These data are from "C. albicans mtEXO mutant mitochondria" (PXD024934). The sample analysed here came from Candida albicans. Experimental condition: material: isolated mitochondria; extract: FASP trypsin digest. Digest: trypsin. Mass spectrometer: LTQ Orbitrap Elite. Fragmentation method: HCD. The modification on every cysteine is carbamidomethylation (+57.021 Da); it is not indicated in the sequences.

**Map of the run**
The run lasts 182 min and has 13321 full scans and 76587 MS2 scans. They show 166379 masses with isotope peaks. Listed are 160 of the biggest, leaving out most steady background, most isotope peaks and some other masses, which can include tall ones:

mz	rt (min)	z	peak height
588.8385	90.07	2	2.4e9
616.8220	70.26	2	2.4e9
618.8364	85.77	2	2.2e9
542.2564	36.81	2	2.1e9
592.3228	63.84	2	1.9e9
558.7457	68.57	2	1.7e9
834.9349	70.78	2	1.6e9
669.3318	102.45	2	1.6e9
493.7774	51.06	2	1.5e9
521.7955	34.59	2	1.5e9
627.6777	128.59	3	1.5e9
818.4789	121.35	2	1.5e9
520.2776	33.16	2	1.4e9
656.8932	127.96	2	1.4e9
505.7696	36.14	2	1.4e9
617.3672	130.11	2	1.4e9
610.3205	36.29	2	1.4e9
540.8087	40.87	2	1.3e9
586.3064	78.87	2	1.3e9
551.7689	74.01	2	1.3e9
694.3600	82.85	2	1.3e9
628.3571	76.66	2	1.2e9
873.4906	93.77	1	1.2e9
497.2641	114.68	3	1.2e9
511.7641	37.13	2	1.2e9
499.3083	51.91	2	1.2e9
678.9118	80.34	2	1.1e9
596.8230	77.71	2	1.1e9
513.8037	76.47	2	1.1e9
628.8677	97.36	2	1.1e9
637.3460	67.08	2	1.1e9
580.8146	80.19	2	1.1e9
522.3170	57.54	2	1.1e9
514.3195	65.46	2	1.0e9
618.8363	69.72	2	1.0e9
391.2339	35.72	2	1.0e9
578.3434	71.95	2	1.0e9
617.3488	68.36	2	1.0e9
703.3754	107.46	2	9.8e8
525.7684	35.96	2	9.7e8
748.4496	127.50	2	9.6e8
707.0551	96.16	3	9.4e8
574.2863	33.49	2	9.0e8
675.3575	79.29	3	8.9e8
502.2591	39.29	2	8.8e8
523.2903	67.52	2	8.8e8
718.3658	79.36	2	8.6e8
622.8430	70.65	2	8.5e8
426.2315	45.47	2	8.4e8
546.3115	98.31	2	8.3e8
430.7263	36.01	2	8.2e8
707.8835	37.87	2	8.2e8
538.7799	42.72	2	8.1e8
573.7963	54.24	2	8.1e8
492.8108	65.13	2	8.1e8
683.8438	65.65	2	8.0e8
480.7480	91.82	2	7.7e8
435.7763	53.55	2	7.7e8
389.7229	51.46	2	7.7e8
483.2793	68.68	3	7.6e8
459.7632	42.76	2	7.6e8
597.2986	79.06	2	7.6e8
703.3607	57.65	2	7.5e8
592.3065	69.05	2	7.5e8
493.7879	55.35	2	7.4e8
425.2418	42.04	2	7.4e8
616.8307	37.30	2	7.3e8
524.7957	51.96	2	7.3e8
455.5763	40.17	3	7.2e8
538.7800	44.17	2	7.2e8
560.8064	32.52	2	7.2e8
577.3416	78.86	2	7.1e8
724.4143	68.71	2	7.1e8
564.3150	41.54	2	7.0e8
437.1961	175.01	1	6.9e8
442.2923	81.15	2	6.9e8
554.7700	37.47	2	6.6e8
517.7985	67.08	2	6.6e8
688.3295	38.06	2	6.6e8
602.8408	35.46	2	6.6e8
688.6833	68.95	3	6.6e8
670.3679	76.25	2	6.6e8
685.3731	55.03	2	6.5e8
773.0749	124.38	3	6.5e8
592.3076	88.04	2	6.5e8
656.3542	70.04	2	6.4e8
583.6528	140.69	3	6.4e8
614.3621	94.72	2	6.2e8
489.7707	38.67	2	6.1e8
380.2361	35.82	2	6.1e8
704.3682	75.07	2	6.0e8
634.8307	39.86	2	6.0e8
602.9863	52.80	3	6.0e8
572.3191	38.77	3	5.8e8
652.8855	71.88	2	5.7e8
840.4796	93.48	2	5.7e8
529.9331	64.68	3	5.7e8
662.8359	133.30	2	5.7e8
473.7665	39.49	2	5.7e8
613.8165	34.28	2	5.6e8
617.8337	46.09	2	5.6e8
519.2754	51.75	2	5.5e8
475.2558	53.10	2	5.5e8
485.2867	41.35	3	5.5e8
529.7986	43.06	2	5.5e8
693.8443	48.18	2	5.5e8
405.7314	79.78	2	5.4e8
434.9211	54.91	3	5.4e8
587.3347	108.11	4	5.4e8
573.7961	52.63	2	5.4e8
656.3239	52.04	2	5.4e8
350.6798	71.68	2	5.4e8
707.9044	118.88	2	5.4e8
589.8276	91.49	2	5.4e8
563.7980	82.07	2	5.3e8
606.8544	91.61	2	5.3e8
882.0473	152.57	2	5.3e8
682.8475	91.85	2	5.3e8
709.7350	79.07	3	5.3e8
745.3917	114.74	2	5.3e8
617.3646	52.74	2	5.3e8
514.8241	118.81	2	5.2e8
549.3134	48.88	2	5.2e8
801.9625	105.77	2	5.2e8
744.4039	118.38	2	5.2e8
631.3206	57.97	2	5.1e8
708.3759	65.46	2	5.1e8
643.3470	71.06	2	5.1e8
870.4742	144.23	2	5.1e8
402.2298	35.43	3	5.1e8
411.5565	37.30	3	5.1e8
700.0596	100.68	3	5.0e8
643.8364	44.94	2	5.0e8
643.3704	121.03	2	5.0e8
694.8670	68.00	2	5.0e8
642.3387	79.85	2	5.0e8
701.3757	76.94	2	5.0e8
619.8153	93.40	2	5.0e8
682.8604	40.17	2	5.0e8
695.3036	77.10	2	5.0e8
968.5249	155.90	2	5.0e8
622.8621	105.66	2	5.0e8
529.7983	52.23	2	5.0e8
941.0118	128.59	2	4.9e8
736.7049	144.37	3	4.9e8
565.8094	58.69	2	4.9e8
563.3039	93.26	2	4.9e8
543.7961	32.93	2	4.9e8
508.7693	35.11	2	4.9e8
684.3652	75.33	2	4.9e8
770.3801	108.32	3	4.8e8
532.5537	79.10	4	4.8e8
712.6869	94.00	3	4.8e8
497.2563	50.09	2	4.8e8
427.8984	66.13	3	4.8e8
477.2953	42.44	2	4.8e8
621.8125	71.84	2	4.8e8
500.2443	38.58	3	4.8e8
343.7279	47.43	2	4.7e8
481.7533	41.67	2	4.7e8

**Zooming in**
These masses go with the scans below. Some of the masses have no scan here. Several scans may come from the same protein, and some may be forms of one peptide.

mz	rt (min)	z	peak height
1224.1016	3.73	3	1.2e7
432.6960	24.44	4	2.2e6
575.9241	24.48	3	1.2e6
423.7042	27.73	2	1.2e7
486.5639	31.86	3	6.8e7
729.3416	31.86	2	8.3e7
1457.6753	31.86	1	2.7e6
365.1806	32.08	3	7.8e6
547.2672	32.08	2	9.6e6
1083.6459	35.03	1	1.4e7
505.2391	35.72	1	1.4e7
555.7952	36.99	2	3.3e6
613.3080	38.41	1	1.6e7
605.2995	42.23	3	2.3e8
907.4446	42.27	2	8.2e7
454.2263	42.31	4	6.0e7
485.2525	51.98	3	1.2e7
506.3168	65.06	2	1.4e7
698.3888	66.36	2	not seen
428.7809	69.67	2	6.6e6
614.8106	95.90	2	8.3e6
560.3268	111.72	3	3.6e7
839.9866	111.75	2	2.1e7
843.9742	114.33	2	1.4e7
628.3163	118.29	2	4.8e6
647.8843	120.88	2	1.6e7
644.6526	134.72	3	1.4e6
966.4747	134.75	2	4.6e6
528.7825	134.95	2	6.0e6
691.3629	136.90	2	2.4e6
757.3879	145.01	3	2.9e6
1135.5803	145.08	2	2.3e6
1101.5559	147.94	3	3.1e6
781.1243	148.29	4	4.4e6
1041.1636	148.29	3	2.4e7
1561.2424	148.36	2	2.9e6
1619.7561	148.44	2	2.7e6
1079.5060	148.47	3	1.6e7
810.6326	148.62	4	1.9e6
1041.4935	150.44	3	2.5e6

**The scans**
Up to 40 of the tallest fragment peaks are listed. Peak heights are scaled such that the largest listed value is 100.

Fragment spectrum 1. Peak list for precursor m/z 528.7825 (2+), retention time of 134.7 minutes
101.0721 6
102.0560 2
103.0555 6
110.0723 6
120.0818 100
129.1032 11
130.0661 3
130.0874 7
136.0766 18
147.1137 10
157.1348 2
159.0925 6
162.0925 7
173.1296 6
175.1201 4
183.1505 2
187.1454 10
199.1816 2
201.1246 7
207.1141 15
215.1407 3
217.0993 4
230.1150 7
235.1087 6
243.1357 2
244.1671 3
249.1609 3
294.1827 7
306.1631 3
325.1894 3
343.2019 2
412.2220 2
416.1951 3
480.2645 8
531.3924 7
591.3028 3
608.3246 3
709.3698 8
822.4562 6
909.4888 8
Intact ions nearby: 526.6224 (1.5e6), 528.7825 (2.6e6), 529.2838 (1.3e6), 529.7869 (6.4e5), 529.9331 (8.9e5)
Interpreted peaks: 147.1137 y1 +K, 294.1827 y2 +F, 480.2645 y3 +W, 608.3246 y4 +Q, 709.3698 y5 +T, 822.4562 y6 +L, 909.4888 y7 +S, 235.1087 b2 +FS, 129.1032 y1-H2O, 130.0874 y1-NH3, 591.3028 y4-NH3, 217.0993 b2-H2O, 207.1141 a2, 173.1296 SL-CO internal, 187.1454 LT-CO internal, 201.1246 SL internal, 215.1407 LT internal, 230.1150 TQ internal, 325.1894 LTQ-H2O internal, 343.2019 LTQ internal, 416.1951 TQW internal, 101.0721 immonium Q, 120.0818 immonium F, 159.0925 immonium W
Ranked matches:
#1 FSLTQWFK (confidence 0.99)
Protein: Thioredoxin domain-containing protein (CAALFM_CR03000CA, A0A1D8PSD5)

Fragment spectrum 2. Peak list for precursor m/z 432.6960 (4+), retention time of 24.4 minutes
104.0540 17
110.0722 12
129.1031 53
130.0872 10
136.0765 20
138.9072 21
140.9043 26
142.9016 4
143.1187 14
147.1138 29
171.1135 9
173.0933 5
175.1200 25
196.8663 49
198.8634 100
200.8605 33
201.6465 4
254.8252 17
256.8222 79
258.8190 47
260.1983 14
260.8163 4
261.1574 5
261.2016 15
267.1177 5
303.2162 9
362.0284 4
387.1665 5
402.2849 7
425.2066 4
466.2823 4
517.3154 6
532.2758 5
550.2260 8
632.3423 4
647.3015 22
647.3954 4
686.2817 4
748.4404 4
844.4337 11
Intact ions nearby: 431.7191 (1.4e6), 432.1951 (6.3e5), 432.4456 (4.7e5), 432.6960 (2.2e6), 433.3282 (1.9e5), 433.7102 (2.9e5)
Interpreted peaks: 175.1200 y1 +R, 303.2162 y2 +K, 402.2849 y3 +V, 201.6465 y3²⁺, 517.3154 y4 +D, 632.3423 y5 +D, 267.1177 a2, 104.0540 immonium M, 136.0765 immonium Y
Ranked matches:
#1 MYDRDPSDNDDVKR selected as M+2 (confidence 0.90)
Protein: RNA polymerase II subunit A C-terminal domain phosphatase SSU72 (SSU72, Q59UG2)

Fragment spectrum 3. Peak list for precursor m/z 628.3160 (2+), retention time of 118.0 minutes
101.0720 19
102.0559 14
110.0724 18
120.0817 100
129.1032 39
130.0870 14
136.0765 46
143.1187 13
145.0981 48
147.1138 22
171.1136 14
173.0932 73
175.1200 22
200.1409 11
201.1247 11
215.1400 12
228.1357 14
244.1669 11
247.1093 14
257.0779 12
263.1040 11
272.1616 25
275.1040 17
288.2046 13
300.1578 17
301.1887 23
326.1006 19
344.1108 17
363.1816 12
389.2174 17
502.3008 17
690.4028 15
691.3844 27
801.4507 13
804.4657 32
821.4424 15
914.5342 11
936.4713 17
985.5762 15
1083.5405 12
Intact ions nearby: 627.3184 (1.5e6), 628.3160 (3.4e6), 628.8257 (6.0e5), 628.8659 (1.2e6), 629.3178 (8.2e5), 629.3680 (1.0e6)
Interpreted peaks: 175.1200 y1 +R, 363.1816 y3 +GM, 690.4028 y6 +TLI, 821.4424 y7 +M, 936.4713 y8 +D, 1083.5405 y9 +F, 173.0932 b2 +AT, 145.0981 a2, 120.0817 immonium F
Ranked matches:
#1 ATFDMTLIGMR (confidence 0.99)
Protein: Ribosome-releasing factor 2, mitochondrial (MEF2, Q5AAV3)

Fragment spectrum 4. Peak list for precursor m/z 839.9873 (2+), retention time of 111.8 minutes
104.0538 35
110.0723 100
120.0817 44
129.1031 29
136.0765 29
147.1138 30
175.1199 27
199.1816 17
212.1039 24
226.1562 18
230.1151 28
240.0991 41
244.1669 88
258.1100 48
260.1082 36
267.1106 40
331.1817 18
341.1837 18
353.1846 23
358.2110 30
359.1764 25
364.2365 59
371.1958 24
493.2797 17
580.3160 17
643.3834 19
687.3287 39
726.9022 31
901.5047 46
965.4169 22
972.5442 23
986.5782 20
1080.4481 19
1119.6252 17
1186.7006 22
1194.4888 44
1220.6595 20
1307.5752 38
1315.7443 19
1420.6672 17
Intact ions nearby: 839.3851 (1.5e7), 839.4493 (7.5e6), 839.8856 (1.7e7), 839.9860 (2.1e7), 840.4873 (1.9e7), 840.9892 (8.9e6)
Interpreted peaks: 147.1138 y1 +K, 244.1669 y2 +P, 358.2110 y3 +N, 643.3834 y6 +TAL, 986.5782 y9 +MLV, 1186.7006 y11 +SL, 1315.7443 y12 +E, 726.9022 y13²⁺ +H, 364.2365 b3 +LLH, 493.2797 b4 +E, 580.3160 b5 +S, 129.1031 y1-H2O, 226.1562 y2-H2O, 341.1837 y3-NH3, 1119.6252 b10-H2O, 199.1816 a2, 212.1039 NP internal, 267.1106 HE internal, 104.0538 immonium M, 110.0723 immonium H
Ranked matches:
#1 LLHESLMLVTALNPK (confidence 0.99)
Protein: fumarate hydratase (FOB64_001628, A0A8H6C4P0)
Probable second peptide in the scan: QEILNDYDYYWR, charge 2, m/z 839.39; its peaks: 175.1199 y1, 258.1100 b2, 371.1958 b3, 687.3287 y4, 965.4169 y6, 1080.4481 y7, 1194.4888 y8, 1307.5752 y9, 1420.6672 y10

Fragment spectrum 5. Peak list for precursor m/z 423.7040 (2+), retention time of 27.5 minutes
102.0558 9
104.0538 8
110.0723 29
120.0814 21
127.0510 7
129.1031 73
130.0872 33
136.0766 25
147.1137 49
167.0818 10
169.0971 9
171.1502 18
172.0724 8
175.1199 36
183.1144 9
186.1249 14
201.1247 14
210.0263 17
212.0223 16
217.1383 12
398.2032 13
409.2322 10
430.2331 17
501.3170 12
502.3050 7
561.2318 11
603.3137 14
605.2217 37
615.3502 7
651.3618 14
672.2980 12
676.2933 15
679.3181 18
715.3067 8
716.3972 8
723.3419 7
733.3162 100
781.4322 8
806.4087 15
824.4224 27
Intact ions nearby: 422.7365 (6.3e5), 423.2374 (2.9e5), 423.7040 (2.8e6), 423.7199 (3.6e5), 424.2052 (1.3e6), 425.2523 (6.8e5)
Interpreted peaks: 147.1137 y1 +K, 676.2933 y6, 733.3162 y7 +G, 129.1031 y1-H2O, 130.0872 y1-NH3, 715.3067 y7-H2O, 136.0766 immonium Y
Ranked matches:
#1 IGYDAASK plus a sodium ion in place of a proton (+21.982 Da), site not determined (confidence 0.40)
#2 something else (confidence 0.60)
Protein: fumarate hydratase (FOB64_001628, A0A8H6C4P0), if the peptide is right

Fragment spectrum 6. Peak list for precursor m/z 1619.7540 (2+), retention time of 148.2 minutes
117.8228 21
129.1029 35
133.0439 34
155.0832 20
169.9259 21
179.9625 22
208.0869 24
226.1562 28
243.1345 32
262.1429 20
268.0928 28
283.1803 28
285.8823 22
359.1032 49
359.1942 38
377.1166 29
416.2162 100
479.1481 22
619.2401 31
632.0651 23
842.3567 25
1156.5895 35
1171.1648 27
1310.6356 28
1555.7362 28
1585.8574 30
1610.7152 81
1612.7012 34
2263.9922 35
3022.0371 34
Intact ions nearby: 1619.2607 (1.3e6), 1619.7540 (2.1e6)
Interpreted peaks: 262.1429 y2 +KD, 359.1942 y3 +P, 416.2162 y4 +G, 1156.5895 y10, 2263.9922 y19, 377.1166 b3 +ESC, 619.2401 b5 +LE, 359.1032 b3-H2O, 842.3567 b8-H2O, 283.1803 GPK internal, 133.0439 immonium C(cam)
Ranked matches:
#1 ESCLELGALSSEEFDQWVRPENMIGPKD selected as M+2 (confidence 0.80)
#2 ESCLELGALSSEEFDQ(deam)WVRPENMIGPKD selected as M+1 (confidence 0.05)
The 1 Da shift has two readings: isotope or deamidation.
Protein: fumarate hydratase (FOB64_001628, A0A8H6C4P0)

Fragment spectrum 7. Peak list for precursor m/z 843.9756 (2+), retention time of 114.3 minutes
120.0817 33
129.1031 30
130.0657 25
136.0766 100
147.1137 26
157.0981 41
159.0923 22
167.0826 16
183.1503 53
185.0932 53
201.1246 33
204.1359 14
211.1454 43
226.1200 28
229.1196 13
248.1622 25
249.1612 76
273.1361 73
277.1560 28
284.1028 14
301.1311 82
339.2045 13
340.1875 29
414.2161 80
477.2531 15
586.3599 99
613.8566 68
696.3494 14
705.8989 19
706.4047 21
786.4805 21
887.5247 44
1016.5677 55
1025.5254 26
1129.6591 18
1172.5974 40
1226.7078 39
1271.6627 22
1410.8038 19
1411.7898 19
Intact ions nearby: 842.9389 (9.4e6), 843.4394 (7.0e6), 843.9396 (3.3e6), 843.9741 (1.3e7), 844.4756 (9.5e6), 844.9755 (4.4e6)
Interpreted peaks: 147.1137 y1 +K, 248.1622 y2 +T, 586.3599 y5 +PQI, 786.4805 y7 +SL, 887.5247 y8 +T, 1016.5677 y9 +E, 1129.6591 y10 +L, 1226.7078 y11 +P, 613.8566 y11²⁺, 1410.8038 y13 +PS, 705.8989 y13²⁺, 277.1560 b2 +YL, 129.1031 y1-H2O, 249.1612 a2, 157.0981 PS-CO internal, 167.0826 PS-H2O internal, 183.1503 LP-CO internal, 185.0932 PS internal, 201.1246 SL internal, 211.1454 LP internal, 226.1200 PQ internal, 339.2045 LPQ internal, 340.1875 PLE internal, 136.0766 immonium Y, 706.4047 y13²⁺ isotope
Ranked matches:
#1 YLPSPLETSLPQITK (confidence 0.99)
Protein: Ribosome-releasing factor 2, mitochondrial (MEF2, Q5AAV3)
Probable second peptide in the scan: NWLVFGTGPHVCLGK, charge 2, m/z 842.94; its peaks: 204.1359 y2, 301.1311 b2, 414.2161 b3, 477.2531 y4, 1025.5254 y10, 1172.5974 y11, 1271.6627 y12

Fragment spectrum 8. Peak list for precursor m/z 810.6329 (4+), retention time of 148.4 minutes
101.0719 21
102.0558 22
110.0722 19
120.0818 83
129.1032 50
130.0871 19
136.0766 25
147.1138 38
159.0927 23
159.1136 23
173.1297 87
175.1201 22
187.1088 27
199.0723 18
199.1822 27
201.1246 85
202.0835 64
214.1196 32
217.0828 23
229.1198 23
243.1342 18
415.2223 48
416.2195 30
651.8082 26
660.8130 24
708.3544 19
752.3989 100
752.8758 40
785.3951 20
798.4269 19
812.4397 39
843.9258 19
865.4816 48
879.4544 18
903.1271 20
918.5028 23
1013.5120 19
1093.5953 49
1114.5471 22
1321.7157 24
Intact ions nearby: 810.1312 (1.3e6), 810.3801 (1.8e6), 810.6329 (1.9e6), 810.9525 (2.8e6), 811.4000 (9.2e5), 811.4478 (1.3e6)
Interpreted peaks: 416.2195 y4, 785.3951 y13²⁺, 217.0828 b2 +ES, 199.0723 b2-H2O, 102.0558 a1, 101.0719 immonium Q, 120.0818 immonium F, 159.0927 immonium W
Ranked matches:
#1 ESCLELGALSSEEFDQWVRPENMIGPKD selected as M+3 (confidence 0.25)
#2 something else (confidence 0.75)
Protein: fumarate hydratase (FOB64_001628, A0A8H6C4P0), if the peptide is right

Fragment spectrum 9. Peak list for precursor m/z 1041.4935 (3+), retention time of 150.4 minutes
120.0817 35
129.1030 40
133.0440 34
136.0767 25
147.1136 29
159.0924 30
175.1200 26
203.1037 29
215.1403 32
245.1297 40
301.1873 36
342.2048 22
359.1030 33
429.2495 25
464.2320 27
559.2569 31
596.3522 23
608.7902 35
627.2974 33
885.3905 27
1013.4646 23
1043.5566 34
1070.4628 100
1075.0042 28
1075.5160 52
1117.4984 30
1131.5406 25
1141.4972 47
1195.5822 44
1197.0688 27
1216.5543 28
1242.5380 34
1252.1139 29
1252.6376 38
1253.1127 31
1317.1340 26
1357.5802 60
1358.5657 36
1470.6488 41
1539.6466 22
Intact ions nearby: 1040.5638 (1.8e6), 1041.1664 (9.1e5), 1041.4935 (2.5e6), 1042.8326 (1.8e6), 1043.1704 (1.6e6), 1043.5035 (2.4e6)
Interpreted peaks: 147.1136 y1 +K, 301.1873 y3 +GP, 1075.0042 y18²⁺, 1131.5406 y19²⁺ +L, 1195.5822 y21²⁺ +GA, 1252.1139 y22²⁺ +L, 129.1030 y1-H2O, 359.1030 b3-H2O, 120.0817 immonium F, 133.0440 immonium C(cam), 159.0924 immonium W
Ranked matches:
#1 ESCLELGALSSEEFDQWVRPENMIGPK selected as M+1 (confidence 0.45)
#2 something else (confidence 0.55)
Protein: fumarate hydratase (FOB64_001628, A0A8H6C4P0), if the peptide is right

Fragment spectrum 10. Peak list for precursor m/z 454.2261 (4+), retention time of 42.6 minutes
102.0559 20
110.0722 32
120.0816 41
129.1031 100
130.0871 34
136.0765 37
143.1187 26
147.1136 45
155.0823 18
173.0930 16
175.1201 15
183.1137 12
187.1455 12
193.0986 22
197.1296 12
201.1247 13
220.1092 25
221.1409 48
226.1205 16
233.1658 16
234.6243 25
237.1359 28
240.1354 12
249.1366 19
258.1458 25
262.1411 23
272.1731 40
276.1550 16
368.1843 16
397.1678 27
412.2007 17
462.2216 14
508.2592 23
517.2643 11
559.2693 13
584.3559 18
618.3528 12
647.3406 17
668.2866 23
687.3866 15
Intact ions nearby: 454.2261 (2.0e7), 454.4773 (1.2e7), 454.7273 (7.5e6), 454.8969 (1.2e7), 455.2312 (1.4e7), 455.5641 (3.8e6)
Interpreted peaks: 147.1136 y1 +K, 262.1411 y2 +D, 618.3528 y5 +DKI, 517.2643 y9²⁺, 237.1359 b2 +VH, 397.1678 b3 +C, 668.2866 b6 +VDG, 129.1031 y1-H2O, 130.0871 y1-NH3, 508.2592 y9-H2O²⁺, 102.0559 immonium E, 110.0722 immonium H
Ranked matches:
#1 VHCVDGIEANTDKIDK (confidence 0.90)
Protein: fumarate hydratase (FOB64_001628, A0A8H6C4P0)

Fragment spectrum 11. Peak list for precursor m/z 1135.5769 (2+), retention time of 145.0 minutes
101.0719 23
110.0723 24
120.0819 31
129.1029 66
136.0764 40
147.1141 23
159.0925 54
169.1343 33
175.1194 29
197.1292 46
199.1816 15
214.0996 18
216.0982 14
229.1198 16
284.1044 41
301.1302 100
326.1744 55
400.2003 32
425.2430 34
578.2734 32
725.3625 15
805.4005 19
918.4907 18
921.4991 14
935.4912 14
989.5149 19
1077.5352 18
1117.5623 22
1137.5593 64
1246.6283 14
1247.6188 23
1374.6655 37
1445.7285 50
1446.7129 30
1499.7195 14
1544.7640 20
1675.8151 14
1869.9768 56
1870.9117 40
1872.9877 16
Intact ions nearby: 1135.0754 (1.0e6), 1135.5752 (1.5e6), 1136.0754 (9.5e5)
Interpreted peaks: 175.1194 y1 +R, 578.2734 y5, 805.4005 y7 +NL, 918.4907 y8 +L, 989.5149 y9 +A, 1117.5623 y10 +Q, 1246.6283 y11 +E, 1374.6655 y12 +Q, 1445.7285 y13 +A, 1544.7640 y14 +V, 1869.9768 y17 +PVE, 935.4912 y17²⁺, 301.1302 b2 +WN, 400.2003 b3 +V, 725.3625 b6 +PVE, 284.1044 b2-NH3, 1446.7129 b13-H2O, 169.1343 VP-CO internal, 197.1292 VP internal, 229.1198 VE internal, 326.1744 PVE internal, 425.2430 VPVE internal, 101.0719 immonium Q, 159.0925 immonium W
Ranked matches:
#1 WNVPVEVAQEQALNLMNASR selected as M+1 (confidence 0.99)
Protein: Ribosome-releasing factor 2, mitochondrial (MEF2, Q5AAV3)

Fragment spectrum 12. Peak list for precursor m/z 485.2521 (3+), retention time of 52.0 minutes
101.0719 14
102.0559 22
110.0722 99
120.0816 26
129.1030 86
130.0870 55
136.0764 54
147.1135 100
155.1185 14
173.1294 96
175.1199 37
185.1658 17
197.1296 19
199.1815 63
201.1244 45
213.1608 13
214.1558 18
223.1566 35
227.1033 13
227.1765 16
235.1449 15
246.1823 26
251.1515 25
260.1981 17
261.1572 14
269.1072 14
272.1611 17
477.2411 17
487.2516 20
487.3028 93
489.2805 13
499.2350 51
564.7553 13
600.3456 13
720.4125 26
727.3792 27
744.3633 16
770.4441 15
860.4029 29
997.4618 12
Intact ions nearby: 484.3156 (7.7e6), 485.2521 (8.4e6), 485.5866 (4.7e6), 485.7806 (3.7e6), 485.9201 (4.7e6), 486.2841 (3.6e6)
Interpreted peaks: 147.1135 y1 +K, 246.1823 y2 +V, 860.4029 y8, 997.4618 y9 +H, 499.2350 y9²⁺, 564.7553 y10²⁺ +M, 227.1765 b2 +LL, 129.1030 y1-H2O, 130.0870 y1-NH3, 199.1815 a2, 727.3792 precursor²⁺, 102.0559 immonium E, 110.0722 immonium H
Ranked matches:
#1 LLVMHGDSPEEVK (confidence 0.99)
Protein: Ribosome-releasing factor 2, mitochondrial (MEF2, Q5AAV3)

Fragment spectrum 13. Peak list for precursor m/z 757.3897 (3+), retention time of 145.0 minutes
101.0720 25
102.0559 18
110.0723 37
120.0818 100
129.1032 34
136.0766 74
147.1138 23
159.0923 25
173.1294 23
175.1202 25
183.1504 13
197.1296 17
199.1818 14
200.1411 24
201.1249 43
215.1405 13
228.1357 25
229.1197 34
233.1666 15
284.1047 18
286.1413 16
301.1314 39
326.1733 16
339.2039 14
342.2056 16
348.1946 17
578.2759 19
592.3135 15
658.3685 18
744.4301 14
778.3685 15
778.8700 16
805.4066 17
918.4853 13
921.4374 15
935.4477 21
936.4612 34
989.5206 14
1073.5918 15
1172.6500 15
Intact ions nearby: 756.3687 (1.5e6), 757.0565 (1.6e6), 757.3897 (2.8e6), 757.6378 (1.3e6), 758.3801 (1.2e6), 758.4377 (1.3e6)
Interpreted peaks: 175.1202 y1 +R, 578.2759 y5, 805.4066 y7 +NL, 918.4853 y8 +L, 989.5206 y9 +A, 301.1314 b2 +WN, 284.1047 b2-NH3, 101.0720 immonium Q, 102.0559 immonium E, 159.0923 immonium W
Ranked matches:
#1 WNVPVEVAQEQALNLMNASR selected as M+1 (confidence 0.90)
Protein: Ribosome-releasing factor 2, mitochondrial (MEF2, Q5AAV3)

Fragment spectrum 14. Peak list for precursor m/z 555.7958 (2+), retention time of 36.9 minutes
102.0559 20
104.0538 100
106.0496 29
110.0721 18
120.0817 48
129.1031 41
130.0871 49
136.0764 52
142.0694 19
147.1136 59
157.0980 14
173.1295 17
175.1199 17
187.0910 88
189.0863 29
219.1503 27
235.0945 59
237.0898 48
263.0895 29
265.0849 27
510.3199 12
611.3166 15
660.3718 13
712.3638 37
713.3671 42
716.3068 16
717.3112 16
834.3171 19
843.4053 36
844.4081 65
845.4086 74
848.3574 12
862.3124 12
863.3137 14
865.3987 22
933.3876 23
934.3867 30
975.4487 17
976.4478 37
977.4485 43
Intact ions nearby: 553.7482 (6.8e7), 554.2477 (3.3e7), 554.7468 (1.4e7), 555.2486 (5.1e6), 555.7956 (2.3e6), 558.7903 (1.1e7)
Interpreted peaks: 147.1136 y1 +K, 660.3718 y7, 129.1031 y1-H2O, 130.0871 y1-NH3, 136.0764 immonium Y
Ranked matches:
#1 YSTVNSIGAAK (confidence 0.60)
#2 something else (confidence 0.40)
Protein: Ribosome-releasing factor 2, mitochondrial (MEF2, Q5AAV3), if the peptide is right

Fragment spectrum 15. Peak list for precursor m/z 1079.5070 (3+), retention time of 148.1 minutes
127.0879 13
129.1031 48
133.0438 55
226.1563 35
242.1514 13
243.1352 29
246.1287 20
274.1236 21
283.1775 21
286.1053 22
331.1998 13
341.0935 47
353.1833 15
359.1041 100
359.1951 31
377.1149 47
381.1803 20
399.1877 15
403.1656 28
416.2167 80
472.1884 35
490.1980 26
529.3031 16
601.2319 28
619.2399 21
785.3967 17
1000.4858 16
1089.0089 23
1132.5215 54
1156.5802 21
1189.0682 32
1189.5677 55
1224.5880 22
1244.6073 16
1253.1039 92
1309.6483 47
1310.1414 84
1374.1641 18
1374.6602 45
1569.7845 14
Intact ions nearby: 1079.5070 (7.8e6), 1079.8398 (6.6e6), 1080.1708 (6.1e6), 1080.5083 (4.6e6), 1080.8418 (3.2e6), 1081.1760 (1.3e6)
Interpreted peaks: 359.1951 y3 +PKD, 416.2167 y4 +G, 529.3031 y5 +I, 1000.4858 y9, 1156.5802 y10 +R, 1569.7845 y13 +QWV, 785.3967 y13²⁺, 1089.0089 y18²⁺, 1132.5215 y19²⁺ +S, 1189.0682 y20²⁺ +L, 1224.5880 y21²⁺ +A, 1253.1039 y22²⁺ +G, 1309.6483 y23²⁺ +L, 1374.1641 y24²⁺ +E, 377.1149 b3 +ESC, 490.1980 b4 +L, 619.2399 b5 +E, 399.1877 y4-NH3, 1244.6073 y22-NH3²⁺, 359.1041 b3-H2O, 472.1884 b4-H2O, 601.2319 b5-H2O, 226.1563 PK internal, 242.1514 LGA internal, 243.1352 LE internal, 246.1287 CL-CO internal, 274.1236 CL internal, 283.1775 GPK internal, 403.1656 CLE internal, 133.0438 immonium C(cam), 1189.5677 y20²⁺ isotope, 1310.1414 y23²⁺ isotope, 1374.6602 y24²⁺ isotope
Ranked matches:
#1 ESCLELGALSSEEFDQWVRPENMIGPKD (confidence 0.99)
Protein: fumarate hydratase (FOB64_001628, A0A8H6C4P0)

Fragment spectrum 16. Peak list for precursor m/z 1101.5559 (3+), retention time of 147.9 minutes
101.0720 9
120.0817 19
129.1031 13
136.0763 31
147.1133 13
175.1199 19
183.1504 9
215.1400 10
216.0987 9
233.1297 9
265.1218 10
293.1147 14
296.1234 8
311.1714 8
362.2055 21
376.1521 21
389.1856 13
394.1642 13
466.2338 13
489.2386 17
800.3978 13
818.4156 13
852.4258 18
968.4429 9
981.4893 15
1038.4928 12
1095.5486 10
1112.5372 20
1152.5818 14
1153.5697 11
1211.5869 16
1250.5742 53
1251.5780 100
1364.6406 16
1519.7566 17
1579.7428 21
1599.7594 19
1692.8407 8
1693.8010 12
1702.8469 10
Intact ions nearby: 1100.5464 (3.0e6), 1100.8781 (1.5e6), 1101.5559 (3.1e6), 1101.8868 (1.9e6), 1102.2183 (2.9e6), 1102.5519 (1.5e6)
Interpreted peaks: 147.1133 y1 +K, 362.2055 y3 +SQ, 818.4156 y7, 981.4893 y8 +Y, 1112.5372 y9 +M, 1211.5869 y10 +V, 1599.7594 y13 +PYQ, 800.3978 y13²⁺, 129.1031 y1-H2O, 183.1504 a2, 311.1714 PNV internal, 389.1856 PYQ internal, 101.0720 immonium Q, 120.0817 immonium F, 136.0763 immonium Y
Ranked matches:
#1 LPGPSVDKPNVYEFGTPYQVMYDDLISQK selected as M+2 (confidence 0.45)
#2 LPGPSVDKPN(deam)VYEFGTPYQVMYDDLISQK selected as M+1 (confidence 0.45)
The 1 Da shift has two readings: isotope or deamidation.
Protein: RNA polymerase II subunit A C-terminal domain phosphatase SSU72 (SSU72, Q59UG2)

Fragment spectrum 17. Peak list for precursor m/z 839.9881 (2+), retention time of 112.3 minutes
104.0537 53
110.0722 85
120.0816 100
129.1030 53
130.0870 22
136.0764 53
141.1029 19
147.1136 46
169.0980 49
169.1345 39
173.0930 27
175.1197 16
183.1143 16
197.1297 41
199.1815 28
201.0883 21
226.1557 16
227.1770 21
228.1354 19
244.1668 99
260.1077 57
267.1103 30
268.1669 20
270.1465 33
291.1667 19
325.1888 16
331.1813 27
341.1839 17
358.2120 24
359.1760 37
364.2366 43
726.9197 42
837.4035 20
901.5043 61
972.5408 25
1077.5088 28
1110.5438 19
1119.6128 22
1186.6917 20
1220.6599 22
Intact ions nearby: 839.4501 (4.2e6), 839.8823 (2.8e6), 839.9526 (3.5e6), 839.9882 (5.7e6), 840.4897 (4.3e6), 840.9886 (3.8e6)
Same precursor as scan 4. Shared peaks include scan 4's b3, y1, y2, y3 and y11.
Interpreted peaks: 147.1136 y1 +K, 244.1668 y2 +P, 358.2120 y3 +N, 1186.6917 y11, 227.1770 b2 +LL, 364.2366 b3 +H, 129.1030 y1-H2O, 130.0870 y1-NH3, 226.1557 y2-H2O, 341.1839 y3-NH3, 199.1815 a2, 325.1888 LNP internal, 104.0537 immonium M, 110.0722 immonium H
Ranked matches:
#1 LLHESLMLVTALNPK (confidence 0.90)
Protein: fumarate hydratase (FOB64_001628, A0A8H6C4P0)
Probable second peptide in the scan: AGMVVTFAPAGVTTEVK, charge 2, m/z 839.45; its peaks: 260.1077 b3, 359.1760 b4, 901.5043 y9, 972.5408 y10, 1119.6128 y11, 1220.6599 y12

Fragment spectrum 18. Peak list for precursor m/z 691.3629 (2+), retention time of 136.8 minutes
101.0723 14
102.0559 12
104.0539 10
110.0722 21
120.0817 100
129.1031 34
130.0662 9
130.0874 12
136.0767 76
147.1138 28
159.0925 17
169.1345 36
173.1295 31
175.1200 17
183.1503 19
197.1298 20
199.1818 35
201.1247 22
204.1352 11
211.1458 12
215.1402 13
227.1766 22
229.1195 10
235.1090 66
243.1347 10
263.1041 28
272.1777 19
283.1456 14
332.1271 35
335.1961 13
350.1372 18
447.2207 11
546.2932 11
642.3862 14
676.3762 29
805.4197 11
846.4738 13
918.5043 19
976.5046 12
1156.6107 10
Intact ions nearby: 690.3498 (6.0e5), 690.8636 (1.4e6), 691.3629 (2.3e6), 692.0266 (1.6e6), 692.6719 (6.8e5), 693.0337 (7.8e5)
Interpreted peaks: 147.1138 y1 +K, 335.1961 y3 +ST, 676.3762 y6 +PIM, 805.4197 y7 +E, 918.5043 y8 +L, 263.1041 b2 +DF, 350.1372 b3 +S, 129.1031 y1-H2O, 130.0874 y1-NH3, 332.1271 b3-H2O, 235.1090 a2, 173.1295 SI-CO internal, 183.1503 PI-CO internal, 199.1818 IL-CO internal, 201.1247 SI internal, 211.1458 PI internal, 215.1402 LE-CO internal, 227.1766 IL internal, 243.1347 LE internal, 102.0559 immonium E, 104.0539 immonium M, 120.0817 immonium F
Ranked matches:
#1 DFSILEPIMSTK selected as M+1 (confidence 0.99)
Protein: Ribosome-releasing factor 2, mitochondrial (MEF2, Q5AAV3)

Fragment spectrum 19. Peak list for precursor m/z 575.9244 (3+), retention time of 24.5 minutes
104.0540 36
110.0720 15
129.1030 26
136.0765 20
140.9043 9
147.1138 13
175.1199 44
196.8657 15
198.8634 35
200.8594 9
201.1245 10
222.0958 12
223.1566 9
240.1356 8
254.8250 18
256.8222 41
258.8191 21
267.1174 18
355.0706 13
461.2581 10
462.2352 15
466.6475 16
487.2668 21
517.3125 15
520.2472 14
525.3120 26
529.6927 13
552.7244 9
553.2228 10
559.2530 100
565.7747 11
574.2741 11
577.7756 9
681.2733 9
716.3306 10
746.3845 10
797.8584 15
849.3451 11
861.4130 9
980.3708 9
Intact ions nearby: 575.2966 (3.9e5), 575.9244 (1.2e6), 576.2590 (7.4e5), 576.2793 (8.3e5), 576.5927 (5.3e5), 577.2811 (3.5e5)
Interpreted peaks: 175.1199 y1 +R, 517.3125 y4 +DVK, 746.3845 y6 +ND, 861.4130 y7 +D, 716.3306 y12²⁺, 797.8584 y13²⁺ +Y, 681.2733 b5, 267.1174 a2, 104.0540 immonium M, 136.0765 immonium Y
Ranked matches:
#1 MYDRDPSDNDDVKR (confidence 0.99)
Protein: RNA polymerase II subunit A C-terminal domain phosphatase SSU72 (SSU72, Q59UG2)

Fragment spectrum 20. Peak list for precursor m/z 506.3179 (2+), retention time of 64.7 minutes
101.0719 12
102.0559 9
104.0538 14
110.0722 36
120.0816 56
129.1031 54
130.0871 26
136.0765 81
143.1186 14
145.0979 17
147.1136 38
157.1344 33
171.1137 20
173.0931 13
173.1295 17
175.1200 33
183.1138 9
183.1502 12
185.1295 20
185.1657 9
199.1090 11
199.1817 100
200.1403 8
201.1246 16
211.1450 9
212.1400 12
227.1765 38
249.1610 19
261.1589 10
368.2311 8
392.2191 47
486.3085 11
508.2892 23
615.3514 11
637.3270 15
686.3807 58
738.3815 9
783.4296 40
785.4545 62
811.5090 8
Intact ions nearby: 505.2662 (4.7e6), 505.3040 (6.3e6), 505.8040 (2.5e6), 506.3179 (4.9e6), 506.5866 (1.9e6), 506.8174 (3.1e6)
Interpreted peaks: 175.1200 y1 +R, 486.3085 y4 +TPL, 615.3514 y5 +E, 686.3807 y6 +A, 785.4545 y7 +V, 227.1765 b2 +II, 368.2311 y3-NH3, 199.1817 a2, 102.0559 immonium E
Ranked matches:
#1 IIVAETPLR (confidence 0.99)
Protein: Ribosome-releasing factor 2, mitochondrial (MEF2, Q5AAV3)

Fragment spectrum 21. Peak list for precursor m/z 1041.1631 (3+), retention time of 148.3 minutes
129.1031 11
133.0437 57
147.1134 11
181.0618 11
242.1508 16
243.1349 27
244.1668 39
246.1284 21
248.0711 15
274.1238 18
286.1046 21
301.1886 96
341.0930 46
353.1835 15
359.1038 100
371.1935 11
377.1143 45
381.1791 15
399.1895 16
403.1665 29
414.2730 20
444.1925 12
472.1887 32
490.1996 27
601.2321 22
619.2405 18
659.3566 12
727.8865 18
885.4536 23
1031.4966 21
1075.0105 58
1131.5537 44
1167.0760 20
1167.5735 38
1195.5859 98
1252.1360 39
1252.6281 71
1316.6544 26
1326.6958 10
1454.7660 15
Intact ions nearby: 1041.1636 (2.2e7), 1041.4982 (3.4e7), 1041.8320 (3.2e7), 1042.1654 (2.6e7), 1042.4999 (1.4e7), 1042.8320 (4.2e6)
Relative to scan 15, this peptide measures about 115.03 Da lighter. Shared peaks include scan 15's b3, b4 and b5. Shifted by that mass: that scan's y3 to 244.1668 (y2 here), y4 to 301.1886 (y3 here), y5 to 414.2730 (y4 here), y9 to 885.4536 (y8 here), y13 to 1454.7660 (y12 here).
Interpreted peaks: 147.1134 y1 +K, 244.1668 y2 +P, 301.1886 y3 +G, 414.2730 y4 +I, 659.3566 y6 +NM, 885.4536 y8 +PE, 1326.6958 y11 +WVR, 1454.7660 y12 +Q, 727.8865 y12²⁺, 1031.4966 y17²⁺, 1075.0105 y18²⁺ +S, 1131.5537 y19²⁺ +L, 1167.0760 y20²⁺ +A, 1195.5859 y21²⁺ +G, 1252.1360 y22²⁺ +L, 1316.6544 y23²⁺ +E, 377.1143 b3 +ESC, 490.1996 b4 +L, 619.2405 b5 +E, 129.1031 y1-H2O, 359.1038 b3-H2O, 472.1887 b4-H2O, 601.2321 b5-H2O, 242.1508 LGA internal, 243.1349 LE internal, 246.1284 CL-CO internal, 248.0711 SC internal, 274.1238 CL internal, 371.1935 ELGA internal, 403.1665 CLE internal, 133.0437 immonium C(cam), 1167.5735 y20²⁺ isotope, 1252.6281 y22²⁺ isotope
Ranked matches:
#1 ESCLELGALSSEEFDQWVRPENMIGPK (confidence 0.99)
Protein: fumarate hydratase (FOB64_001628, A0A8H6C4P0)

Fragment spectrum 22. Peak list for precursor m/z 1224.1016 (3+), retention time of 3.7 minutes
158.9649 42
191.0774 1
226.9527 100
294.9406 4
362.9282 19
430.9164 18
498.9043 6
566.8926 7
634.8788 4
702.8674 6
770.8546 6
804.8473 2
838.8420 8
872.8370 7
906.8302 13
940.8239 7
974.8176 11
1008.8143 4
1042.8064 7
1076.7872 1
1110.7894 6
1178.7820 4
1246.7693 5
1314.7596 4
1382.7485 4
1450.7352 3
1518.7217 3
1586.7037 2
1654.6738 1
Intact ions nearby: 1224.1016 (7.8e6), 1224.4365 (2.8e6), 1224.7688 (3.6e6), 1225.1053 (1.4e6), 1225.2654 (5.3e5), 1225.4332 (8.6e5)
Interpreted peaks: no ion series assigned
Ranked matches: no confident match

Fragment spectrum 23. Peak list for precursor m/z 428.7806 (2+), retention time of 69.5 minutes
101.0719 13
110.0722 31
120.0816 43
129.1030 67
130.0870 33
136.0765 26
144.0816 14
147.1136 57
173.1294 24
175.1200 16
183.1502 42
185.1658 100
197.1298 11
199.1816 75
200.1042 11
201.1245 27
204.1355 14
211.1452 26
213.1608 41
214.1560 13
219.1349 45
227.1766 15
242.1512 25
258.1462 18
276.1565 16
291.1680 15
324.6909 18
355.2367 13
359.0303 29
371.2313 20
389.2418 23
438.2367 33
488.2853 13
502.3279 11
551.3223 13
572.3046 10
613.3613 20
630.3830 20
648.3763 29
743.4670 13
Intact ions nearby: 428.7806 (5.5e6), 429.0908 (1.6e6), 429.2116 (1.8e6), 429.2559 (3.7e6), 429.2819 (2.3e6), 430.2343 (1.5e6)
Interpreted peaks: 147.1136 y1 +K, 276.1565 y2 +E, 389.2418 y3 +L, 502.3279 y4 +I, 630.3830 y5 +Q, 743.4670 y6 +L, 227.1766 b2 +LL, 355.2367 b3 +Q, 129.1030 y1-H2O, 130.0870 y1-NH3, 258.1462 y2-H2O, 371.2313 y3-H2O, 613.3613 y5-NH3, 199.1816 a2, 101.0719 immonium Q
Ranked matches:
#1 LLQILEK (confidence 0.80)
#2 LIQILEK (confidence 0.15)
Mass alone cannot separate the I and L versions.
Protein: Ribosome-releasing factor 2, mitochondrial (MEF2, Q5AAV3) (or a close relative)

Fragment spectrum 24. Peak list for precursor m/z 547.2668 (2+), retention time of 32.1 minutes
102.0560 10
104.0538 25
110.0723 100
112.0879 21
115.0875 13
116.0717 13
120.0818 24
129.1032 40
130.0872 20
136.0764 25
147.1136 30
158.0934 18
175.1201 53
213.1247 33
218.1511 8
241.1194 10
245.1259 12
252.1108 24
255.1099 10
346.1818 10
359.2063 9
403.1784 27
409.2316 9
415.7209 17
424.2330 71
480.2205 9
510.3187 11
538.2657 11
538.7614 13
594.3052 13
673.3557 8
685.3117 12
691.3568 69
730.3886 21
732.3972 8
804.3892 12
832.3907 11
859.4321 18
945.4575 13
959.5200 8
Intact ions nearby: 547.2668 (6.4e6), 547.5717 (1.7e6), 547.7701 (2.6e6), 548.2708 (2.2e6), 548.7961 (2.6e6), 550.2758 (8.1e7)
Interpreted peaks: 175.1201 y1 +R, 594.3052 y6, 691.3568 y7 +P, 346.1818 y7²⁺, 424.2330 y8²⁺ +R, 403.1784 b3 +MDR, 685.3117 b7, 158.0934 y1-NH3, 245.1259 y2-NH3, 415.7209 y8-NH3²⁺, 945.4575 y9-NH3, 538.2657 precursor-H2O²⁺, 104.0538 immonium M, 112.0879 immonium R-NH3, 120.0818 immonium F
Ranked matches:
#1 MDRPGAGFSR (confidence 0.99)
Protein: Ribosome-releasing factor 2, mitochondrial (MEF2, Q5AAV3)

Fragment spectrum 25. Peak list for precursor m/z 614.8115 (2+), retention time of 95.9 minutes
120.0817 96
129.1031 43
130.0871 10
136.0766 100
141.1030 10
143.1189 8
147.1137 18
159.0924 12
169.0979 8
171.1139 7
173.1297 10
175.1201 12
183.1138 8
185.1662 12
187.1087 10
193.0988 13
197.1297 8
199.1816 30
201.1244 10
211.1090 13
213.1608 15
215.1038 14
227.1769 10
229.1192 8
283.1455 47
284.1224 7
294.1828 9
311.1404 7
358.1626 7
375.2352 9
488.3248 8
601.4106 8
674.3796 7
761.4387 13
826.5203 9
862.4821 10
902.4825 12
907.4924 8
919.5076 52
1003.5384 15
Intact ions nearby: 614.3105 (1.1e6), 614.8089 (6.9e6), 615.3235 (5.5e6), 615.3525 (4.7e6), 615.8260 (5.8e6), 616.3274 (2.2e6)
Interpreted peaks: 294.1828 y2 +KF, 358.1626 y5²⁺ +EEY, 215.1038 b2 +VD, 284.1224 b3-H2O, 187.1087 a2, 120.0817 immonium F, 136.0766 immonium Y
Ranked matches:
#1 VDSIVEEYKF (confidence 0.90)
Protein: Ribosome-releasing factor 2, mitochondrial (MEF2, Q5AAV3)
Probable second peptide in the scan: FYGTCLLISR, charge 2, m/z 615.32; its peaks: 175.1201 y1, 311.1404 b2, 375.2352 y3, 761.4387 y6, 862.4821 y7, 919.5076 y8

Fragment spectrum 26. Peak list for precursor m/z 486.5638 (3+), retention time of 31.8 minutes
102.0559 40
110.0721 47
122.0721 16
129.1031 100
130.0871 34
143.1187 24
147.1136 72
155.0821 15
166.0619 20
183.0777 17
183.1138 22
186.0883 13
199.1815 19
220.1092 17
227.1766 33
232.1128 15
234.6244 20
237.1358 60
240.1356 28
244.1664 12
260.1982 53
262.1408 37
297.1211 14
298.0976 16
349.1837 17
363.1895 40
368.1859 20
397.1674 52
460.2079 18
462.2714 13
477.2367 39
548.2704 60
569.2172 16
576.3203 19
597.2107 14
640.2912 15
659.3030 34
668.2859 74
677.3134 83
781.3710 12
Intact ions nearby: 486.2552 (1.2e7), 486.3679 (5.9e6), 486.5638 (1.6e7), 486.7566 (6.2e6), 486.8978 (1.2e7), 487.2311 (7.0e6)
Relative to scan 10, the neutral mass is about 356.21 Da lighter. Recurring here: scan 10's b2, b3, b6, y1 and y2.
Interpreted peaks: 147.1136 y1 +K, 262.1408 y2 +D, 363.1895 y3 +T, 477.2367 y4 +N, 548.2704 y5 +A, 677.3134 y6 +E, 237.1358 b2 +VH, 397.1674 b3 +C, 668.2859 b6 +VDG, 781.3710 b7 +I, 129.1031 y1-H2O, 130.0871 y1-NH3, 460.2079 y4-NH3, 659.3030 y6-H2O, 640.2912 a6, 186.0883 AN internal, 298.0976 HC internal, 102.0559 immonium E, 110.0721 immonium H
Ranked matches:
#1 VHCVDGIEANTDK (confidence 0.99)
Protein: fumarate hydratase (FOB64_001628, A0A8H6C4P0)

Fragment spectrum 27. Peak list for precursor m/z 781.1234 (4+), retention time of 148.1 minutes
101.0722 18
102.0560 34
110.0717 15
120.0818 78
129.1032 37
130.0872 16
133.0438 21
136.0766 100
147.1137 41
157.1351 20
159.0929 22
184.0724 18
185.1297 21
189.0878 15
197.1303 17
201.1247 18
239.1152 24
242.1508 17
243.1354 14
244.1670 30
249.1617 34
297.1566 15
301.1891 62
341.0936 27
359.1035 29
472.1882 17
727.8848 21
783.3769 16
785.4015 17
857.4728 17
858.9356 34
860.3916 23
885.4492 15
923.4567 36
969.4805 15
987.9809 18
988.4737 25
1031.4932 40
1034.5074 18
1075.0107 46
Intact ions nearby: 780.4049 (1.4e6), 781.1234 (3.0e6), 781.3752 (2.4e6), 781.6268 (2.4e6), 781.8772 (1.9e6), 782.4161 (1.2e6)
The same neutral mass as scan 21, in a different charge state and at about the same time. Shared peaks include that scan's y1, y2, y3, y8, y12²⁺, y17²⁺ and y18²⁺.
Interpreted peaks: 147.1137 y1 +K, 244.1670 y2 +P, 301.1891 y3 +G, 885.4492 y8, 727.8848 y12²⁺, 785.4015 y13²⁺ +D, 858.9356 y14²⁺ +F, 923.4567 y15²⁺ +E, 987.9809 y16²⁺ +E, 1031.4932 y17²⁺ +S, 1075.0107 y18²⁺ +S, 860.3916 b8, 129.1032 y1-H2O, 130.0872 y1-NH3, 359.1035 b3-H2O, 472.1882 b4-H2O, 102.0560 a1, 189.0878 a2, 157.1351 AL-CO internal, 185.1297 AL internal, 201.1247 LS internal, 242.1508 LGA internal, 243.1354 LE internal, 101.0722 immonium Q, 120.0818 immonium F, 133.0438 immonium C(cam), 159.0929 immonium W, 988.4737 y16²⁺ isotope
Ranked matches:
#1 ESCLELGALSSEEFDQWVRPENMIGPK (confidence 0.90)
Protein: fumarate hydratase (FOB64_001628, A0A8H6C4P0)

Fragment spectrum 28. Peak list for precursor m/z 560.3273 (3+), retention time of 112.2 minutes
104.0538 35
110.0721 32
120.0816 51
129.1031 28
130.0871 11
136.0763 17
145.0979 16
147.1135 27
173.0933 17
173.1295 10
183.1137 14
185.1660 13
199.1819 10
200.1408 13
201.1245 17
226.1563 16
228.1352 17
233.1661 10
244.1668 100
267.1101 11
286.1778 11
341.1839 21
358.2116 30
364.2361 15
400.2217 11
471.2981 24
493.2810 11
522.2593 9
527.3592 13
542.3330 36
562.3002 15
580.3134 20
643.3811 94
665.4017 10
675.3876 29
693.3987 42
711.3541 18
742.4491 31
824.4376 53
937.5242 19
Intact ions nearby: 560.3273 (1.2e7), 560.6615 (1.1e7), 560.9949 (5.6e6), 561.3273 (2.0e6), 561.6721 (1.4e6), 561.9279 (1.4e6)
The same neutral mass as scan 4, in a different charge state and at about the same time. Recurring here: that scan's b3, b4, b5, y1, y2, y3 and y6.
Interpreted peaks: 147.1135 y1 +K, 244.1668 y2 +P, 358.2116 y3 +N, 471.2981 y4 +L, 542.3330 y5 +A, 643.3811 y6 +T, 742.4491 y7 +V, 364.2361 b3 +LLH, 493.2810 b4 +E, 580.3134 b5 +S, 693.3987 b6 +L, 824.4376 b7 +M, 937.5242 b8 +L, 129.1031 y1-H2O, 130.0871 y1-NH3, 226.1563 y2-H2O, 341.1839 y3-NH3, 562.3002 b5-H2O, 675.3876 b6-H2O, 199.1819 a2, 665.4017 a6, 145.0979 TA-CO internal, 173.0933 TA internal, 173.1295 SL-CO internal, 183.1137 SL-H2O internal, 200.1408 LN-CO internal, 201.1245 SL internal, 228.1352 LN internal, 267.1101 HE internal, 286.1778 TAL internal, 400.2217 TALN internal, 104.0538 immonium M, 110.0721 immonium H
Ranked matches:
#1 LLHESLMLVTALNPK (confidence 0.99)
Protein: fumarate hydratase (FOB64_001628, A0A8H6C4P0)

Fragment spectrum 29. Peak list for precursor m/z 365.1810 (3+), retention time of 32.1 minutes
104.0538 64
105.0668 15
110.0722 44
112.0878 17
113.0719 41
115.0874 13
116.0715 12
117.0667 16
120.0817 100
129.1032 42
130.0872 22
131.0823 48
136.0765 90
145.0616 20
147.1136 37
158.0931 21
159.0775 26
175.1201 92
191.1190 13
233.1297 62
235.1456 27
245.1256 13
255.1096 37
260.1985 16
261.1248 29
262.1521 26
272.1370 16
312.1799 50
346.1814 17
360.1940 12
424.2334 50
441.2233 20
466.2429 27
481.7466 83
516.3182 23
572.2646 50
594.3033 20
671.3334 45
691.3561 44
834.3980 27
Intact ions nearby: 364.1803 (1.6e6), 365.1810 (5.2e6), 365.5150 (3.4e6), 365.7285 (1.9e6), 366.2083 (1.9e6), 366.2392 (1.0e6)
The same neutral mass as scan 24, at another charge and at about the same time. Shared peaks include that scan's y1, y6, y7, y7²⁺ and y8²⁺.
Interpreted peaks: 175.1201 y1 +R, 262.1521 y2 +S, 466.2429 y4 +GF, 594.3033 y6 +GA, 691.3561 y7 +P, 346.1814 y7²⁺, 424.2334 y8²⁺ +R, 481.7466 y9²⁺ +D, 158.0931 y1-NH3, 245.1256 y2-NH3, 104.0538 immonium M, 112.0878 immonium R-NH3, 120.0817 immonium F
Ranked matches:
#1 MDRPGAGFSR (confidence 0.99)
Protein: Ribosome-releasing factor 2, mitochondrial (MEF2, Q5AAV3)
Probable second peptide in the scan: GTPYVMEHR, charge 3, m/z 363.85; its peaks: 159.0775 b2, 312.1799 y2, 441.2233 y3, 572.2646 y4, 671.3334 y5, 834.3980 y6

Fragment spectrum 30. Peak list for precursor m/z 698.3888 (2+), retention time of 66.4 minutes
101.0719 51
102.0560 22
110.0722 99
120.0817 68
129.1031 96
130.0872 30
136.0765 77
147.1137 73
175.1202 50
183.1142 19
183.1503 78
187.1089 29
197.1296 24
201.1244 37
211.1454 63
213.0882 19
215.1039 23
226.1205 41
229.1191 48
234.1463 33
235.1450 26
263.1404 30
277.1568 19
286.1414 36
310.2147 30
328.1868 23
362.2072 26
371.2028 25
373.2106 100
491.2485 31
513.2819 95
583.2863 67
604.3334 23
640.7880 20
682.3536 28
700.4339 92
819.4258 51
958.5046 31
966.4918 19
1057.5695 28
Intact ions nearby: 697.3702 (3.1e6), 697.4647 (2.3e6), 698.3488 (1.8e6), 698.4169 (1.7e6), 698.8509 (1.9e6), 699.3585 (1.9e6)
Interpreted peaks: 147.1137 y1 +K, 234.1463 y2 +S, 371.2028 y3 +H, 583.2863 y5 +PD, 682.3536 y6 +V, 958.5046 y8 +YI, 1057.5695 y9 +V, 226.1205 b3 +GAP, 129.1031 y1-H2O, 130.0872 y1-NH3, 101.0719 a2, 310.2147 PIV internal, 110.0722 immonium H, 136.0765 immonium Y
Ranked matches:
#1 GAPIVYIVPDHSK (confidence 0.99)
Protein: Ubiquitin-binding ESCRT-I subunit protein (VPS23, Q59WF8)
Probable second peptide in the scan: LDNSFSQLEQSK, charge 2, m/z 698.34; its peaks: 229.1191 b2, 362.2072 y3, 491.2485 y4, 604.3334 y5, 819.4258 y7, 966.4918 y8

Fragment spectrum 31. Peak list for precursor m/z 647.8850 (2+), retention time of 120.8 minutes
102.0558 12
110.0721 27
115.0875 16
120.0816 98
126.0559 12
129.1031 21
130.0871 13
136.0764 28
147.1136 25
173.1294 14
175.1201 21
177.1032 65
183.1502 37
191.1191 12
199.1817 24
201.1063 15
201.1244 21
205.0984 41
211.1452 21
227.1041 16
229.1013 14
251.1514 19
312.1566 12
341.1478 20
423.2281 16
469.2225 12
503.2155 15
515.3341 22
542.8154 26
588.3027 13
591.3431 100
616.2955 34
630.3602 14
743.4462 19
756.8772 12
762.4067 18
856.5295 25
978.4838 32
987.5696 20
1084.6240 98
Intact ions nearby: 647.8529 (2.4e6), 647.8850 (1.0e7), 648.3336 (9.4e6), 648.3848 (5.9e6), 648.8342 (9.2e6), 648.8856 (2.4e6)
Interpreted peaks: 175.1201 y1 +R, 515.3341 y4 +QVI, 630.3602 y5 +D, 743.4462 y6 +L, 856.5295 y7 +L, 987.5696 y8 +M, 1084.6240 y9 +P, 542.8154 y9²⁺, 591.3431 y10²⁺ +P, 211.1452 b2 +IP, 183.1502 a2
Ranked matches:
#1 IPPMLLDQVIR (confidence 0.99)
Protein: Ribosome-releasing factor 2, mitochondrial (MEF2, Q5AAV3)

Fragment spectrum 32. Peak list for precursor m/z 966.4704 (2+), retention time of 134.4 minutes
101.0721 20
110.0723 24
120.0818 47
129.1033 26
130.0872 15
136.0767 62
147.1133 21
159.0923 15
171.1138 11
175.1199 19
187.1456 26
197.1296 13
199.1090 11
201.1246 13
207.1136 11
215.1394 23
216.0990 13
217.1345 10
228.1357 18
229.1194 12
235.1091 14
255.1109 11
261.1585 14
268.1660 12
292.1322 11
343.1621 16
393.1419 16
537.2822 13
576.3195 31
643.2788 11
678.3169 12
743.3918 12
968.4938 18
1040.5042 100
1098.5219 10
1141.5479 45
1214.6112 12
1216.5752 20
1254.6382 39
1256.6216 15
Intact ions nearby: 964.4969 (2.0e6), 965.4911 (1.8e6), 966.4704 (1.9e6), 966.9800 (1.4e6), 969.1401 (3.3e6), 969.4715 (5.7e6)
Interpreted peaks: 175.1199 y1 +R, 537.2822 y5, 1040.5042 y9, 1141.5479 y10 +T, 1254.6382 y11 +L, 678.3169 b6, 268.1660 b3-H2O, 171.1138 TP-CO internal, 187.1456 TI-CO internal, 197.1296 PV internal, 199.1090 TP internal, 201.1246 ID-CO internal, 207.1136 SF-CO internal, 215.1394 TI internal, 216.0990 GAS internal, 229.1194 ID internal, 235.1091 SF internal, 343.1621 IDN internal, 393.1419 DNY internal, 120.0818 immonium F, 136.0767 immonium Y
Ranked matches:
#1 ATIDNYLTPVFCGASFR (confidence 0.90)
Protein: Ribosome-releasing factor 2, mitochondrial (MEF2, Q5AAV3)

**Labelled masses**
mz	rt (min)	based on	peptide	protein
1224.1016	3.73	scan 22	no label	-
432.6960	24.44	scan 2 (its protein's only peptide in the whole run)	MYDRDPSDNDDVKR selected as M+2	SSU72 (rests on one peptide)
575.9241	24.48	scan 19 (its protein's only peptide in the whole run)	MYDRDPSDNDDVKR	SSU72 (rests on one peptide)
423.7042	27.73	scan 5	IGYDAASK + a sodium ion in place of a proton (+21.982 Da) (site open) (only a guess)	fumarate hydratase (A0A8H6C4P0), if the peptide is right
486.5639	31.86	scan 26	VHCVDGIEANTDK	fumarate hydratase (A0A8H6C4P0)
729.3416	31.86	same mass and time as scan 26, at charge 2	VHCVDGIEANTDK	fumarate hydratase (A0A8H6C4P0)
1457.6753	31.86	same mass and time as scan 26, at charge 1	VHCVDGIEANTDK	fumarate hydratase (A0A8H6C4P0)
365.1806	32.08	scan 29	MDRPGAGFSR	MEF2
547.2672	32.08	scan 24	MDRPGAGFSR	MEF2
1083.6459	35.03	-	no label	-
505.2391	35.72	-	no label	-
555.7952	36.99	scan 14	YSTVNSIGAAK (uncertain)	MEF2, if the peptide is right
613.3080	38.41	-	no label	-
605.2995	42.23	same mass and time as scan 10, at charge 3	VHCVDGIEANTDKIDK	fumarate hydratase (A0A8H6C4P0)
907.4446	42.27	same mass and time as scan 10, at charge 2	VHCVDGIEANTDKIDK	fumarate hydratase (A0A8H6C4P0)
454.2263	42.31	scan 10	VHCVDGIEANTDKIDK	fumarate hydratase (A0A8H6C4P0)
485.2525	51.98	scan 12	LLVMHGDSPEEVK	MEF2
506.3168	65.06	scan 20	IIVAETPLR	MEF2
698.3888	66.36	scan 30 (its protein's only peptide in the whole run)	GAPIVYIVPDHSK	VPS23 (rests on one peptide)
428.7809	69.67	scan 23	LLQILEK (I or L uncertain)	MEF2 (or a close relative)
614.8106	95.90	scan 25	VDSIVEEYKF	MEF2
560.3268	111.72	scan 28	LLHESLMLVTALNPK	fumarate hydratase (A0A8H6C4P0)
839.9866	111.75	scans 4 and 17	LLHESLMLVTALNPK	fumarate hydratase (A0A8H6C4P0)
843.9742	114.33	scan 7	YLPSPLETSLPQITK	MEF2
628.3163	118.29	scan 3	ATFDMTLIGMR	MEF2
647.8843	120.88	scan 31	IPPMLLDQVIR	MEF2
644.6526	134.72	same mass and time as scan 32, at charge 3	ATIDNYLTPVFCGASFR	MEF2
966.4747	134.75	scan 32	ATIDNYLTPVFCGASFR	MEF2
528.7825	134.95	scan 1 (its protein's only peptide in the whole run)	FSLTQWFK	Thioredoxin domain-containing protein (A0A1D8PSD5) (rests on one peptide)
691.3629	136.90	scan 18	DFSILEPIMSTK selected as M+1	MEF2
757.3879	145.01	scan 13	WNVPVEVAQEQALNLMNASR selected as M+1	MEF2
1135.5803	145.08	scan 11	WNVPVEVAQEQALNLMNASR selected as M+1	MEF2
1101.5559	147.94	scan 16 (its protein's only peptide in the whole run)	LPGPSVDKPNVYEFGTPYQVMYDDLISQK selected as M+2 (uncertain)	SSU72 (rests on one peptide)
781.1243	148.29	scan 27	ESCLELGALSSEEFDQWVRPENMIGPK	fumarate hydratase (A0A8H6C4P0)
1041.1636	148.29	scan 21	ESCLELGALSSEEFDQWVRPENMIGPK	fumarate hydratase (A0A8H6C4P0)
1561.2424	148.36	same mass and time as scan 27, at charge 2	ESCLELGALSSEEFDQWVRPENMIGPK	fumarate hydratase (A0A8H6C4P0)
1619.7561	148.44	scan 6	ESCLELGALSSEEFDQWVRPENMIGPKD selected as M+2 (uncertain)	fumarate hydratase (A0A8H6C4P0)
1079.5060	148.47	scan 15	ESCLELGALSSEEFDQWVRPENMIGPKD	fumarate hydratase (A0A8H6C4P0)
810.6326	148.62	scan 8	ESCLELGALSSEEFDQWVRPENMIGPKD selected as M+3 (only a guess)	fumarate hydratase (A0A8H6C4P0), if the peptide is right
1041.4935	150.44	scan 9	ESCLELGALSSEEFDQWVRPENMIGPK selected as M+1 (only a guess)	fumarate hydratase (A0A8H6C4P0), if the peptide is right

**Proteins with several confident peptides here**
- Scans 2, 16 and 19: 2 peptides of RNA polymerase II subunit A C-terminal domain phosphatase SSU72 (SSU72, Q59UG2). These scans cover residues 47-75 and 133-146 of its 226 residues.
- Scans 3, 7, 11, 12, 13, 18, 20, 23, 24, 25, 29, 31 and 32: 11 peptides of Ribosome-releasing factor 2, mitochondrial (MEF2, Q5AAV3). These scans cover residues 156-165, 232-238, 268-278, 280-296, 310-324, 394-406, 644-663, 675-686, 756-764, 781-791 and 798-807 of its 807 residues. 1 of the peptides could also come from a close relative. Scan 14 may belong here too.
- Scans 4, 6, 10, 15, 17, 21, 26, 27 and 28: 5 peptides of fumarate hydratase (FOB64_001628, A0A8H6C4P0). These scans cover residues 410-440 and 462-489 of its 489 residues. Scans 5, 8 and 9 may belong here too.